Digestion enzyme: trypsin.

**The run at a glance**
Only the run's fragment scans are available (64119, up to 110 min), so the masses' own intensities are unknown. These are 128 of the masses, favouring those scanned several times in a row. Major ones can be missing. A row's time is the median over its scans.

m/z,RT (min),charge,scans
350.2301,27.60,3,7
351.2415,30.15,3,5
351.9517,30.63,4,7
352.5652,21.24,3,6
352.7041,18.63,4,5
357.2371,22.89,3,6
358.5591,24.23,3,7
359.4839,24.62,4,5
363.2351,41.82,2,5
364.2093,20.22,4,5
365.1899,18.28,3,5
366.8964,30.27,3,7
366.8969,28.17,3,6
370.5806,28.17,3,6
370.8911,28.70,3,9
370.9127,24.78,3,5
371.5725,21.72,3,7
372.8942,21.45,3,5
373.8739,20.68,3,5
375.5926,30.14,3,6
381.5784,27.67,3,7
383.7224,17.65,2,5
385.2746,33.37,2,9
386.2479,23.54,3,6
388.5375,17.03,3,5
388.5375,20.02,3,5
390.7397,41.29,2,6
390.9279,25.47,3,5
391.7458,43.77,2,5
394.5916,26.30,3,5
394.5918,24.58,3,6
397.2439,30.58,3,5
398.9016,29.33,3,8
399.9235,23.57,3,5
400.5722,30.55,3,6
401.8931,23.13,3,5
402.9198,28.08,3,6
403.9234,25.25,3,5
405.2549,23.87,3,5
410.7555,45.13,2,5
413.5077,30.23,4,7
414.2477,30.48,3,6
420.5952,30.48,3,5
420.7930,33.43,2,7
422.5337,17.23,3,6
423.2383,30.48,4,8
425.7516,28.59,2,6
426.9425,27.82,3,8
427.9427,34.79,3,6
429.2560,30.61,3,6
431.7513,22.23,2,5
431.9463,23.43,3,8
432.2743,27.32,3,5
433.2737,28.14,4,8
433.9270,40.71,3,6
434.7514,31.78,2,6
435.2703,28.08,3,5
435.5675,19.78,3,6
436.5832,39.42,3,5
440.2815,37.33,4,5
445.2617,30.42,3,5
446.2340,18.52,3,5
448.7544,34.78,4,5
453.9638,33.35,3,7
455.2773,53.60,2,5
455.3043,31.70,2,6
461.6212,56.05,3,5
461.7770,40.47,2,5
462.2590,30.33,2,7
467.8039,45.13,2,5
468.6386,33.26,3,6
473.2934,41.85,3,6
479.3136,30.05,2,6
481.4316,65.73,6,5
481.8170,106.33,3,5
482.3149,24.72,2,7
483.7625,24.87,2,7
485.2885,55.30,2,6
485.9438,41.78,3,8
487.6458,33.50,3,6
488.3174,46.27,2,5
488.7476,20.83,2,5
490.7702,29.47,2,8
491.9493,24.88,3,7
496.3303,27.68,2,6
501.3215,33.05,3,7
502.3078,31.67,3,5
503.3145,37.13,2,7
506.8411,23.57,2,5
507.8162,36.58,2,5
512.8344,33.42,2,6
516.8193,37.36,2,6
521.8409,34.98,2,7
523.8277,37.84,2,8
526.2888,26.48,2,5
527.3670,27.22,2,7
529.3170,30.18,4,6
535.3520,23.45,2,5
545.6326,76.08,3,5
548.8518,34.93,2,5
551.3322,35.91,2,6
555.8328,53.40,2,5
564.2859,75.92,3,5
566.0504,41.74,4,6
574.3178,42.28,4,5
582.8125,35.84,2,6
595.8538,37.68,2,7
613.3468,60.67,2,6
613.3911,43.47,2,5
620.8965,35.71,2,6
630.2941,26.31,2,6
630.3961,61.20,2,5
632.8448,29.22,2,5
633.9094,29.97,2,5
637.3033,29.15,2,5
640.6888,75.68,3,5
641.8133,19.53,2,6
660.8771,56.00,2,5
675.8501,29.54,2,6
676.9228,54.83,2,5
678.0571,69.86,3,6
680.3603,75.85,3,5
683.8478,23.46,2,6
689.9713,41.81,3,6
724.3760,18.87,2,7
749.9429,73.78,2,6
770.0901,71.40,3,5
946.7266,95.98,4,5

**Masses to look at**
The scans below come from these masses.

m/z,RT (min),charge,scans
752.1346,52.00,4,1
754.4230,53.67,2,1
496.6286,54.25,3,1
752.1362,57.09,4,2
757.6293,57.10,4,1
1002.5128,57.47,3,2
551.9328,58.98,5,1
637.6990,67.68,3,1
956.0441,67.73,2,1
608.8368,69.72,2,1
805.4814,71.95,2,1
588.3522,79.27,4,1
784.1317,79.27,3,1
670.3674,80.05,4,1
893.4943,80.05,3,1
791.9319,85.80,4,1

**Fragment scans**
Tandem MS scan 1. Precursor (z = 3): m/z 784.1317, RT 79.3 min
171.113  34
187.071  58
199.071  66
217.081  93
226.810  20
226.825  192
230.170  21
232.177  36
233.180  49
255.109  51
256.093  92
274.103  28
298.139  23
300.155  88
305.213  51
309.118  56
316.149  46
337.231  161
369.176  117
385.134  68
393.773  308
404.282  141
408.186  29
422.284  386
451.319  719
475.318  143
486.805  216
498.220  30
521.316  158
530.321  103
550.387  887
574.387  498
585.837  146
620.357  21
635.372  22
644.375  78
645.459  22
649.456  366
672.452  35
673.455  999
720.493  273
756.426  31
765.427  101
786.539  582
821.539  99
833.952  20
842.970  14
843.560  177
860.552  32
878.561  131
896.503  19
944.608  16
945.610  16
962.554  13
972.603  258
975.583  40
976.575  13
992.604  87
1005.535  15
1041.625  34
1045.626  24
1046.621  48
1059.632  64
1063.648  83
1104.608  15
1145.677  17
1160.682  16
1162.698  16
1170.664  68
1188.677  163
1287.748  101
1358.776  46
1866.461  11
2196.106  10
Rank 1: (tmtpro)-VAVVLGESEVANGTAVVK(tmtpro)
Chance of being right: 99%
Not ruled out: -
Fragment matches: 171.113 AV internal, 187.071 GE internal, 199.071 ES-18 internal, 217.081 ES internal, 256.093 GES-18 internal, 274.103 GES internal, 298.139 SEV-18 internal, 300.155 LGE internal, 305.213 whole tag, 316.149 SEV internal, 404.282 b1, 451.319 y1, 475.318 b2, 550.387 y2, 574.387 b3, 645.459 a4, 649.456 y3, 673.455 b4, 720.493 y4, 786.539 b5, 821.539 y5, 843.560 b6, 860.552 y6-18, 878.561 y6, 944.608 a7, 945.610 a7 M+1, 972.603 b7, 975.583 y7-17, 992.604 y7, 1041.625 b8-18, 1045.626 y8-18, 1046.621 y8-17, 1059.632 b8, 1063.648 y8, 1145.677 y9-17, 1160.682 a9, 1170.664 b9-18, 1188.677 b9, 1287.748 b10, 1358.776 b11

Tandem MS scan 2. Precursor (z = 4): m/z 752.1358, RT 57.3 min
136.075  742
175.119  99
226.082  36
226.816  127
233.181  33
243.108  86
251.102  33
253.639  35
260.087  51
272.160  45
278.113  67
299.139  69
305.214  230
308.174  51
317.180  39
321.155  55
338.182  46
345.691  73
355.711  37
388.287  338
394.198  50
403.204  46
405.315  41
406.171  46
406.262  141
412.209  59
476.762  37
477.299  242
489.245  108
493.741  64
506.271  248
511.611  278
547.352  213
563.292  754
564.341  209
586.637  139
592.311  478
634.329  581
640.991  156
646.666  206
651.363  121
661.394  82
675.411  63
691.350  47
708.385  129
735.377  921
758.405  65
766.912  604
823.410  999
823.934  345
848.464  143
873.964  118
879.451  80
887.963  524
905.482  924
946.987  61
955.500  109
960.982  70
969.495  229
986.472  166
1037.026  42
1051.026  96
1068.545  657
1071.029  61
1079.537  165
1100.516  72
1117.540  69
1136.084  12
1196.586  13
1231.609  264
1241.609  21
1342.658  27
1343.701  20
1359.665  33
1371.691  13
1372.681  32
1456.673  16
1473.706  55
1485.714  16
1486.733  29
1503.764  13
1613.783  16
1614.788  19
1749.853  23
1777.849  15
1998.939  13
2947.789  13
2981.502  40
Rank 1: (tmtpro)-TASSGDYNK(tmtpro)NQYYGITAGPAYR
Chance of being right: 99%
Not ruled out: -
Fragment matches: 136.075 imm. Y, 175.119 y1, 243.108 NQ internal, 253.639 y4(2+), 260.087 SGD internal, 272.160 GIT internal, 278.113 YN internal, 305.214 whole tag, 321.155 y2-17, 338.182 y2, 406.171 NQY internal, 406.262 b1, 477.299 b2, 489.245 y4-17, 506.271 y4, 547.352 NK(tmtpro) internal, 563.292 y5, 634.329 y6, 651.363 b4, 661.394 NK(tmtpro)N internal, 675.411 K(tmtpro)NQ internal, 708.385 b5, 735.377 y7, 758.405 b9-17(2+), 766.912 b9(2+), 823.410 b6, 823.934 b10(2+), 848.464 y8, 879.451 b11-17(2+), 887.963 b11(2+), 905.482 y9, 960.982 b12-17(2+), 969.495 b12(2+), 986.472 b7, 1051.026 b13(2+), 1068.545 y10, 1071.029 b14-17(2+), 1079.537 b14(2+), 1100.516 b8, 1136.084 b15(2+), 1231.609 y11, 1359.665 y12, 1456.673 y13-17, 1473.706 y13

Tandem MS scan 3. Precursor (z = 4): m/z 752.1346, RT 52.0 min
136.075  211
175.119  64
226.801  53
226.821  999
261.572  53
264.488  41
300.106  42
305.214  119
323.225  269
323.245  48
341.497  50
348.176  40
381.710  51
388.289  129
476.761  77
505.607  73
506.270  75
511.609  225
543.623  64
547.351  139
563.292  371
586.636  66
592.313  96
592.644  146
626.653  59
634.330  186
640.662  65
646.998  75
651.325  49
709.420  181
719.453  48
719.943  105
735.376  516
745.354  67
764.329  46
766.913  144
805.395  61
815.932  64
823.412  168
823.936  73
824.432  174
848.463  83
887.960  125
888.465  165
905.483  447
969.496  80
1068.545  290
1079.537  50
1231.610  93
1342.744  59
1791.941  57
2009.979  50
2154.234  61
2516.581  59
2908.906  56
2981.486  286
The same precursor as scan 2, but 5 min earlier. Recurring here: that scan's y4, y5, y6, y7, y8, y9, y10 and y11.
Rank 1: (tmtpro)-TASSGDYNK(tmtpro)NQYYGITAGPAYR
Chance of being right: 99%
Not ruled out: -
Fragment matches: 136.075 imm. Y, 175.119 y1, 305.214 whole tag, 506.270 y4, 547.351 NK(tmtpro) internal, 563.292 y5, 634.330 y6, 735.376 y7, 766.913 b9(2+), 805.395 b6-18, 823.412 b6, 823.936 b10(2+), 848.463 y8, 887.960 b11(2+), 888.465 y9-17, 905.483 y9, 969.496 b12(2+), 1068.545 y10, 1079.537 b14(2+), 1231.610 y11

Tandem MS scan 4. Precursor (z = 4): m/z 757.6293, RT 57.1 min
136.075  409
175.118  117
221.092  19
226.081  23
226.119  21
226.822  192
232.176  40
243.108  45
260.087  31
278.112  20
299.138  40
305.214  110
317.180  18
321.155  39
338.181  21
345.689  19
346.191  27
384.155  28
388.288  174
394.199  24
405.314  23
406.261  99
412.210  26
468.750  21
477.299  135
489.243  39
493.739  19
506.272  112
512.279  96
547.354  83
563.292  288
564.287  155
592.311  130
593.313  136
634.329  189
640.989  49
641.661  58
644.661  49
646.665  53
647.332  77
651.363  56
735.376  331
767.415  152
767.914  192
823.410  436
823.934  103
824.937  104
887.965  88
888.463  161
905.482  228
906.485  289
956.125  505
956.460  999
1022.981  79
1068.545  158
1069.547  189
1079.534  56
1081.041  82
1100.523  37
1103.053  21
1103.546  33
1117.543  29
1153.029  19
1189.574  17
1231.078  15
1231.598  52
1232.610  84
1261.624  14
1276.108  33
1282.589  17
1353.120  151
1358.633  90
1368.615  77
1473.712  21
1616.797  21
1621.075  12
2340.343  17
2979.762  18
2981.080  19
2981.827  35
Rank 1: no confident match

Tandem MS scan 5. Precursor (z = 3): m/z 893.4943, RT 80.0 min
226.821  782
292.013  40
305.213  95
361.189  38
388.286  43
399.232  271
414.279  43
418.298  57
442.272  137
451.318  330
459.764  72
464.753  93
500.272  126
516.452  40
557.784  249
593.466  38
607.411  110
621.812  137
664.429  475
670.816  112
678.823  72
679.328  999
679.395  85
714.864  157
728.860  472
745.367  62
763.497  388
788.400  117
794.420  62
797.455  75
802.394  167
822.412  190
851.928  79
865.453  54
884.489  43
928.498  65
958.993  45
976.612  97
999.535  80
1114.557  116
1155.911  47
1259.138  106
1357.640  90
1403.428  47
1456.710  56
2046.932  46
Rank 1: (tmtpro)-HGGLQMADQDVFVNVVGGVK(tmtpro)
Chance of being right: 99%
Not ruled out: -
Fragment matches: 305.213 whole tag, 361.189 FVN internal, 399.232 b5(2+), 414.279 a1, 442.272 b1, 451.318 y1, 464.753 b6(2+), 500.272 b7(2+), 557.784 b8(2+), 607.411 y3, 621.812 b9(2+), 664.429 y4, 670.816 b10-17(2+), 679.328 b10(2+), 728.860 b11(2+), 763.497 y5, 797.455 b5, 802.394 b12(2+), 851.928 b13(2+), 928.498 b6, 976.612 y7, 999.535 b7, 1114.557 b8, 1357.640 b10, 1456.710 b11

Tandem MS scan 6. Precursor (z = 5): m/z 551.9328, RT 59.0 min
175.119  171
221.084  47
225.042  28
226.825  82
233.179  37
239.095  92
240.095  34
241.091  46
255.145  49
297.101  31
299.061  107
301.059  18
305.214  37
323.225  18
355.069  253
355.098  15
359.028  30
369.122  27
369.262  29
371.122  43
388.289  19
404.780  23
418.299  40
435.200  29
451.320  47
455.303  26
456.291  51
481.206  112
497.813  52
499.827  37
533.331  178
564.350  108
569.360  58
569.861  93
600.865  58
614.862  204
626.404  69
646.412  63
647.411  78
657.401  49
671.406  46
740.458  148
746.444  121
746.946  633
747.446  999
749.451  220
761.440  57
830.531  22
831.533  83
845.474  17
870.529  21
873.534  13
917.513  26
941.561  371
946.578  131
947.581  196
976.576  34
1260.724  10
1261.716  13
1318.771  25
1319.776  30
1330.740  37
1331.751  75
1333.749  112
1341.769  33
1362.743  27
Rank 1: (tmtpro)-K(tmtpro)AEGAYLTSVEDK(tmtpro)K(tmtpro)
Chance of being right: 90%
Not ruled out: -
Fragment matches: 305.214 whole tag, 369.262 b1(2+), 404.780 b2(2+), 451.320 y1, 497.813 b4(2+), 499.827 y3(2+), 533.331 b5(2+), 564.350 y4(2+), 614.862 b6(2+), 657.401 y6(2+), 671.406 b7(2+)

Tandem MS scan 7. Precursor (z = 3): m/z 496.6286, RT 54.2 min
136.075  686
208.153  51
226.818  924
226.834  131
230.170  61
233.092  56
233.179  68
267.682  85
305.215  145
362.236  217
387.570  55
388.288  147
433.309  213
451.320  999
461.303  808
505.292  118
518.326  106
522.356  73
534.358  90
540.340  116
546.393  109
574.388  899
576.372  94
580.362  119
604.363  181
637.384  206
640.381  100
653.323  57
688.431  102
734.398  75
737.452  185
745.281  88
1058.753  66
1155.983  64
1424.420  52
Rank 1: (tmtpro)-GVLYNGEK(tmtpro)
Chance of being right: 99%
Not ruled out: -
Fragment matches: 136.075 imm. Y, 305.215 whole tag, 362.236 b1, 433.309 a2, 451.320 y1, 461.303 b2, 546.393 a3, 574.388 b3, 580.362 y2, 637.384 y3, 734.398 y4-17, 737.452 b4

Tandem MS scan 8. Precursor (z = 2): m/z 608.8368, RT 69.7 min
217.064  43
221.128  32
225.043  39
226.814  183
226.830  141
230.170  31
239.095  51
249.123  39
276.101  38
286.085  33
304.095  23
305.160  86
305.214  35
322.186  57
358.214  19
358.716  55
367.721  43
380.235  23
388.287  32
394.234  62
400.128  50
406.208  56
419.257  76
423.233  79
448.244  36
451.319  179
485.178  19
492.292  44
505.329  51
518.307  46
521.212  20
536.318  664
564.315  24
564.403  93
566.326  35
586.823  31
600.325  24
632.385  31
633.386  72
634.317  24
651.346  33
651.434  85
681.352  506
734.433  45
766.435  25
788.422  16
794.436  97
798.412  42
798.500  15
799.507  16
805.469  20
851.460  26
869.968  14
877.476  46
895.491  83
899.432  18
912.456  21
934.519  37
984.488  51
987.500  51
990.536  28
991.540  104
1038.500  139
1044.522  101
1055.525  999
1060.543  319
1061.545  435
Rank 1: (tmtpro)-NFDITFR
Chance of being right: 99%
Not ruled out: -
Fragment matches: 305.160 y2-17, 305.214 whole tag, 322.186 y2, 406.208 y3-17, 419.257 b1, 423.233 y3, 518.307 y4-18, 536.318 y4, 566.326 b2, 600.325 prec-17(2+), 634.317 y5-17, 651.346 y5, 681.352 b3, 794.436 b4, 798.412 y6, 877.476 b5-18, 895.491 b5

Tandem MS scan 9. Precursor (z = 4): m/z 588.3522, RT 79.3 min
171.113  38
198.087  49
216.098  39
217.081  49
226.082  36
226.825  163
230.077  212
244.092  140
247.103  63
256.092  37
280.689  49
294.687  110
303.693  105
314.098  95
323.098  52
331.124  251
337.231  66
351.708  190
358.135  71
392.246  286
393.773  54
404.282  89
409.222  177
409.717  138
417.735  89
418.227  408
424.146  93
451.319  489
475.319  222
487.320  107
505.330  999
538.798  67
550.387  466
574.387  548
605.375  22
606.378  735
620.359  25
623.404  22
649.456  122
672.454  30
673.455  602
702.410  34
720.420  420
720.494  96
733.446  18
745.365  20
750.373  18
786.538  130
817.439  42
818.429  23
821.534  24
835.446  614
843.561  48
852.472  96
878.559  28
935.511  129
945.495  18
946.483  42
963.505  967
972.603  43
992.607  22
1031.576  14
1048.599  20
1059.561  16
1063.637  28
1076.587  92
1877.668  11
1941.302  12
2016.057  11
The same neutral mass as scan 1, at another charge and at about the same time. Shared peaks include scan 1's y1, y2, y3, y4, y5, y6, y7 and y8.
Rank 1: (tmtpro)-VAVVLGESEVANGTAVVK(tmtpro)
Chance of being right: 99%
Not ruled out: -
Fragment matches: 404.282 b1, 451.319 y1, 475.319 b2, 550.387 y2, 574.387 b3, 649.456 y3, 673.455 b4, 720.494 y4, 786.538 b5, 821.534 y5, 843.561 b6, 878.559 y6, 972.603 b7, 992.607 y7, 1063.637 y8

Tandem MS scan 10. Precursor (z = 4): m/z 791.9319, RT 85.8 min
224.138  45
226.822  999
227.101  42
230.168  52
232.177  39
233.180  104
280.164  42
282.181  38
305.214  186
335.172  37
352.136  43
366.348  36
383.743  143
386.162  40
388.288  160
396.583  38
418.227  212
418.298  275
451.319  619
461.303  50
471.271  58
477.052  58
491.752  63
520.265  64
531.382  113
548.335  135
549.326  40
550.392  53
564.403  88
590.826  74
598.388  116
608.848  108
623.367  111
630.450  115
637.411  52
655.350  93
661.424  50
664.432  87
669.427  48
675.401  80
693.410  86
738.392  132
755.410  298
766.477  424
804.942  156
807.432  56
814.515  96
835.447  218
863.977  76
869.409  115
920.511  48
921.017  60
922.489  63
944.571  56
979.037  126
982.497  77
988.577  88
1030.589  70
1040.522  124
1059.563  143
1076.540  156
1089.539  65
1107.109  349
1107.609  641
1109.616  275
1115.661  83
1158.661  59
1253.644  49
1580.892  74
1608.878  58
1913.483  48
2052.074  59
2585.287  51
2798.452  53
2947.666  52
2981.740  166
Rank 1: (tmtpro)-SGVPNVTAPVYSHLIYDVIPDGDK(tmtpro)
Chance of being right: 90%
Not ruled out: -
Fragment matches: 305.214 whole tag, 418.227 y5(2+), 451.319 y1, 548.335 b3, 623.367 y3, 738.392 y4, 807.432 b13(2+), 835.447 y5, 863.977 b14(2+), 920.511 b15(2+), 921.017 b15(2+) M+1, 1030.589 b8, 1059.563 b17(2+), 1109.616 b9-18

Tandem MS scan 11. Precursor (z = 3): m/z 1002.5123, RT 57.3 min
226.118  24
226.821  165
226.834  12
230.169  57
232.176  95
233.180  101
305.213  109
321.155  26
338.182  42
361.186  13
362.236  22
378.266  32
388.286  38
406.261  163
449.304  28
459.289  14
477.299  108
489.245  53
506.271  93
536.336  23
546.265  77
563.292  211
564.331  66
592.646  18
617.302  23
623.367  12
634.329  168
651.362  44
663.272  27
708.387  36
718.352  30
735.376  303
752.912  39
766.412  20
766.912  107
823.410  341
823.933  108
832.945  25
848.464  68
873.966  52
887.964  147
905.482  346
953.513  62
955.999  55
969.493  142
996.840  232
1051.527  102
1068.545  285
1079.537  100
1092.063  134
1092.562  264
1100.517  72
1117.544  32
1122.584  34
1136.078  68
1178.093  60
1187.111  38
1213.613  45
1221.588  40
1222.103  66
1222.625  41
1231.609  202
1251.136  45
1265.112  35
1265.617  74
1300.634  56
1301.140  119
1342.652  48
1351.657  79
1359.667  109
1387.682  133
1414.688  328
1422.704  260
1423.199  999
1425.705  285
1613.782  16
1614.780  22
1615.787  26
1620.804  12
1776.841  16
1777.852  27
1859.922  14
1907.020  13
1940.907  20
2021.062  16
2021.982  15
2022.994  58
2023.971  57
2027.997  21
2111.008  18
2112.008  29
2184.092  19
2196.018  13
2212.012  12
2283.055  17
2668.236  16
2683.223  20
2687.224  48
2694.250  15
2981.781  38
The same neutral mass as scan 2, at another charge and at about the same time. The peaks in common include that scan's y5, y6, y7, y8, y9, y10, y11 and y12.
Rank 1: (tmtpro)-TASSGDYNK(tmtpro)NQYYGITAGPAYR
Chance of being right: 99%
Not ruled out: -
Fragment matches: 226.118 AGP internal, 305.213 whole tag, 321.155 y2-17, 338.182 y2, 378.266 a1, 406.261 b1, 449.304 a2, 459.289 b2-18, 477.299 b2, 489.245 y4-17, 506.271 y4, 536.336 a3, 546.265 y5-17, 563.292 y5, 564.331 b3, 617.302 y6-17, 623.367 a4, 634.329 y6, 651.362 b4, 708.387 b5, 718.352 y7-17, 735.376 y7, 766.912 b9(2+), 823.410 b6, 823.933 b10(2+), 848.464 y8, 887.964 b11(2+), 905.482 y9, 953.513 y14(2+), 969.493 b12(2+), 996.840 prec-17(3+), 1051.527 y10-17, 1068.545 y10, 1079.537 b14(2+), 1092.063 y16(2+), 1092.562 y16(2+) M+1, 1100.517 b8, 1136.078 b15(2+), 1178.093 y18(2+), 1231.609 y11, 1265.112 y20(2+), 1265.617 y20(2+) M+1, 1300.634 y21(2+), 1301.140 y21(2+) M+1, 1342.652 y12-17, 1359.667 y12

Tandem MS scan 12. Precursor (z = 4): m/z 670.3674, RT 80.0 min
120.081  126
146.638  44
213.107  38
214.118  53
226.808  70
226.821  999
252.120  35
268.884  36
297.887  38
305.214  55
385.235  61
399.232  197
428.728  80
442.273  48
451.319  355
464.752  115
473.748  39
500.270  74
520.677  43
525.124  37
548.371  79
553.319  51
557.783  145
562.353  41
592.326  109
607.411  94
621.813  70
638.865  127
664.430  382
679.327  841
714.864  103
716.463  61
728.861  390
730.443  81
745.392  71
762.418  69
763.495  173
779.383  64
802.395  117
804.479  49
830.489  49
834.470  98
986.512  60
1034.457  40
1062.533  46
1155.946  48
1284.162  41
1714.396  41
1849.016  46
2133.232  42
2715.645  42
The same neutral mass as scan 5, at another charge and at about the same time. Recurring here: scan 5's b9(2+), b10(2+), b11(2+), b12(2+), y1, y3, y4 and y5.
Rank 1: (tmtpro)-HGGLQMADQDVFVNVVGGVK(tmtpro)
Chance of being right: 99%
Not ruled out: -
Fragment matches: 120.081 imm. F, 214.118 VN internal, 305.214 whole tag, 399.232 b5(2+), 442.273 b1, 451.319 y1, 464.752 b6(2+), 500.270 b7(2+), 557.783 b8(2+), 607.411 y3, 621.813 b9(2+), 664.430 y4, 679.327 b10(2+), 728.861 b11(2+), 763.495 y5, 802.395 b12(2+)

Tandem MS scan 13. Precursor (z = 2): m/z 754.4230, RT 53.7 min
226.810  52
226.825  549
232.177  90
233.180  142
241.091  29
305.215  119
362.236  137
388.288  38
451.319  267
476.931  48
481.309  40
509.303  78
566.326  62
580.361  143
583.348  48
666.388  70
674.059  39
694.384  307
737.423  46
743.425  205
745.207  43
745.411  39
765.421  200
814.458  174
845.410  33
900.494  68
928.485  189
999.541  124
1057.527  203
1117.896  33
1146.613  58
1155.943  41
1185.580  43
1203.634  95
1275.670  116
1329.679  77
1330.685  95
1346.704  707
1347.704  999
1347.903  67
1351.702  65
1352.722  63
Rank 1: (tmtpro)-GFGQAYEK(tmtpro)
Chance of being right: 99%
Not ruled out: -
Fragment matches: 305.215 whole tag, 362.236 b1, 451.319 y1, 481.309 a2, 509.303 b2, 566.326 b3, 580.361 y2, 666.388 a4, 694.384 b4, 737.423 a5, 743.425 y3, 745.411 prec-18(2+), 765.421 b5, 814.458 y4, 900.494 a6, 928.485 b6, 999.541 y6, 1057.527 b7, 1146.613 y7

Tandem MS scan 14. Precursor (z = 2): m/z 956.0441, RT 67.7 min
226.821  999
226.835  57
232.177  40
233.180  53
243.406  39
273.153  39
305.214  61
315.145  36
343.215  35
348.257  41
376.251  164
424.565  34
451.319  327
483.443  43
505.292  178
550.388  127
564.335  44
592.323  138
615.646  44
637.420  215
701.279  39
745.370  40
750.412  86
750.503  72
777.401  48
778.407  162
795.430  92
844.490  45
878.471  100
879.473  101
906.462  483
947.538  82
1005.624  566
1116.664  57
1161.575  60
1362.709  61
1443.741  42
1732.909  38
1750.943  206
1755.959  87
Rank 1: (tmtpro)-AESWQPGTLSVK(tmtpro)
Chance of being right: 99%
Not ruled out: -
Fragment matches: 305.214 whole tag, 315.145 WQ internal, 348.257 a1, 376.251 b1, 451.319 y1, 505.292 b2, 550.388 y2, 564.335 a3, 592.323 b3, 637.420 y3, 750.412 a4, 750.503 y4, 778.407 b4, 878.471 a5, 879.473 a5 M+1, 906.462 b5, 947.538 prec-17(2+), 1005.624 y7, 1116.664 y8-17, 1161.575 b8, 1443.741 b11-17

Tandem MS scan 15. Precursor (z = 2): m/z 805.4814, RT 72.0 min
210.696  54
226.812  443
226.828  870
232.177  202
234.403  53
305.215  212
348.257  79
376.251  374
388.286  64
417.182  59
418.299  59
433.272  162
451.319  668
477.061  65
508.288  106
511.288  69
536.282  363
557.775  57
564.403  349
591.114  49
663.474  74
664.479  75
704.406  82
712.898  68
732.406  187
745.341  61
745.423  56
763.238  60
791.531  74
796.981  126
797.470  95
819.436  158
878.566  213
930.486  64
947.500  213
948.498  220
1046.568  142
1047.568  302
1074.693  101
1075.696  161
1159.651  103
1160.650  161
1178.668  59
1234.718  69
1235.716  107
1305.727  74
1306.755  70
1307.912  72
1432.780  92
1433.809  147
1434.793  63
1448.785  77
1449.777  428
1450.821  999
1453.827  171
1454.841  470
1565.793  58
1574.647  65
Rank 1: (tmtpro)-AGCPVSQVLK(tmtpro)
Chance of being right: 99%
Not ruled out: -
Fragment matches: 305.215 whole tag, 348.257 a1, 376.251 b1, 433.272 b2, 451.319 y1, 508.288 a3, 511.288 PVSQV internal, 536.282 b3, 564.403 y2, 663.474 y3, 704.406 a5, 732.406 b5, 791.531 y4, 796.981 prec-17(2+), 819.436 b6, 878.566 y5, 947.500 b7, 948.498 b7 M+1, 1046.568 b8, 1074.693 y7, 1159.651 b9, 1234.718 y9

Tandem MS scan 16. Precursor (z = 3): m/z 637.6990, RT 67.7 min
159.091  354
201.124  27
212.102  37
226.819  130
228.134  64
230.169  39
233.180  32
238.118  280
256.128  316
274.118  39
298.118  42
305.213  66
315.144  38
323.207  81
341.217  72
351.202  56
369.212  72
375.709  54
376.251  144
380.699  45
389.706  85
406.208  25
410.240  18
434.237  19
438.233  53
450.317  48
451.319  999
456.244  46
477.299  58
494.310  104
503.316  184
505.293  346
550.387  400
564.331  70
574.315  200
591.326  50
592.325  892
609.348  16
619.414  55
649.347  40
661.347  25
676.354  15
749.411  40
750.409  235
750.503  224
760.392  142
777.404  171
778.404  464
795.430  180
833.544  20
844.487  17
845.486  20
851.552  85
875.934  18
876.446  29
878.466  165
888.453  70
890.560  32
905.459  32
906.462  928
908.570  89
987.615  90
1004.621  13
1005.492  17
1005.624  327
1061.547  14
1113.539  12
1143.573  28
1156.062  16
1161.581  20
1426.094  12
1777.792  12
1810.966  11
The same neutral mass as scan 14, in a different charge state and at about the same time. Shared peaks include that scan's b3, b4, b5, b8, y1, y2, y4 and y7.
Rank 1: (tmtpro)-AESWQPGTLSVK(tmtpro)
Chance of being right: 99%
Not ruled out: -
Fragment matches: 159.091 imm. W, 201.124 LS internal, 238.118 PGT-18 internal, 256.128 PGT internal, 274.118 SW internal, 305.213 whole tag, 315.144 WQ internal, 369.212 PGTL internal, 376.251 b1, 451.319 y1, 456.244 PGTLS internal, 477.299 a2, 494.310 y7-18(2+), 503.316 y7(2+), 505.293 b2, 550.387 y2, 564.331 a3, 574.315 b3-18, 592.325 b3, 619.414 y3-18, 750.409 a4, 750.503 y4, 760.392 b4-18, 778.404 b4, 833.544 y5-18, 851.552 y5, 878.466 a5, 888.453 b5-18, 890.560 y6-18, 906.462 b5, 908.570 y6, 987.615 y7-18, 1005.624 y7, 1143.573 b8-18, 1161.581 b8

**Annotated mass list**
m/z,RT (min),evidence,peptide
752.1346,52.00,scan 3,(tmtpro)-TASSGDYNK(tmtpro)NQYYGITAGPAYR
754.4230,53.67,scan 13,(tmtpro)-GFGQAYEK(tmtpro)
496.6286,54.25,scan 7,(tmtpro)-GVLYNGEK(tmtpro)
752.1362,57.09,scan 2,(tmtpro)-TASSGDYNK(tmtpro)NQYYGITAGPAYR
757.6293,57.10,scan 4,not assigned
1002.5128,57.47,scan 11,(tmtpro)-TASSGDYNK(tmtpro)NQYYGITAGPAYR
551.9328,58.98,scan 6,(tmtpro)-K(tmtpro)AEGAYLTSVEDK(tmtpro)K(tmtpro)
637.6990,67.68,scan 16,(tmtpro)-AESWQPGTLSVK(tmtpro)
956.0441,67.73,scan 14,(tmtpro)-AESWQPGTLSVK(tmtpro)
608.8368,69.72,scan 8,(tmtpro)-NFDITFR
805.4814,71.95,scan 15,(tmtpro)-AGCPVSQVLK(tmtpro)
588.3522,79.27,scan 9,(tmtpro)-VAVVLGESEVANGTAVVK(tmtpro)
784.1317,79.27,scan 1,(tmtpro)-VAVVLGESEVANGTAVVK(tmtpro)
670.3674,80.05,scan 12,(tmtpro)-HGGLQMADQDVFVNVVGGVK(tmtpro)
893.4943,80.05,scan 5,(tmtpro)-HGGLQMADQDVFVNVVGGVK(tmtpro)
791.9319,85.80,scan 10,(tmtpro)-SGVPNVTAPVYSHLIYDVIPDGDK(tmtpro)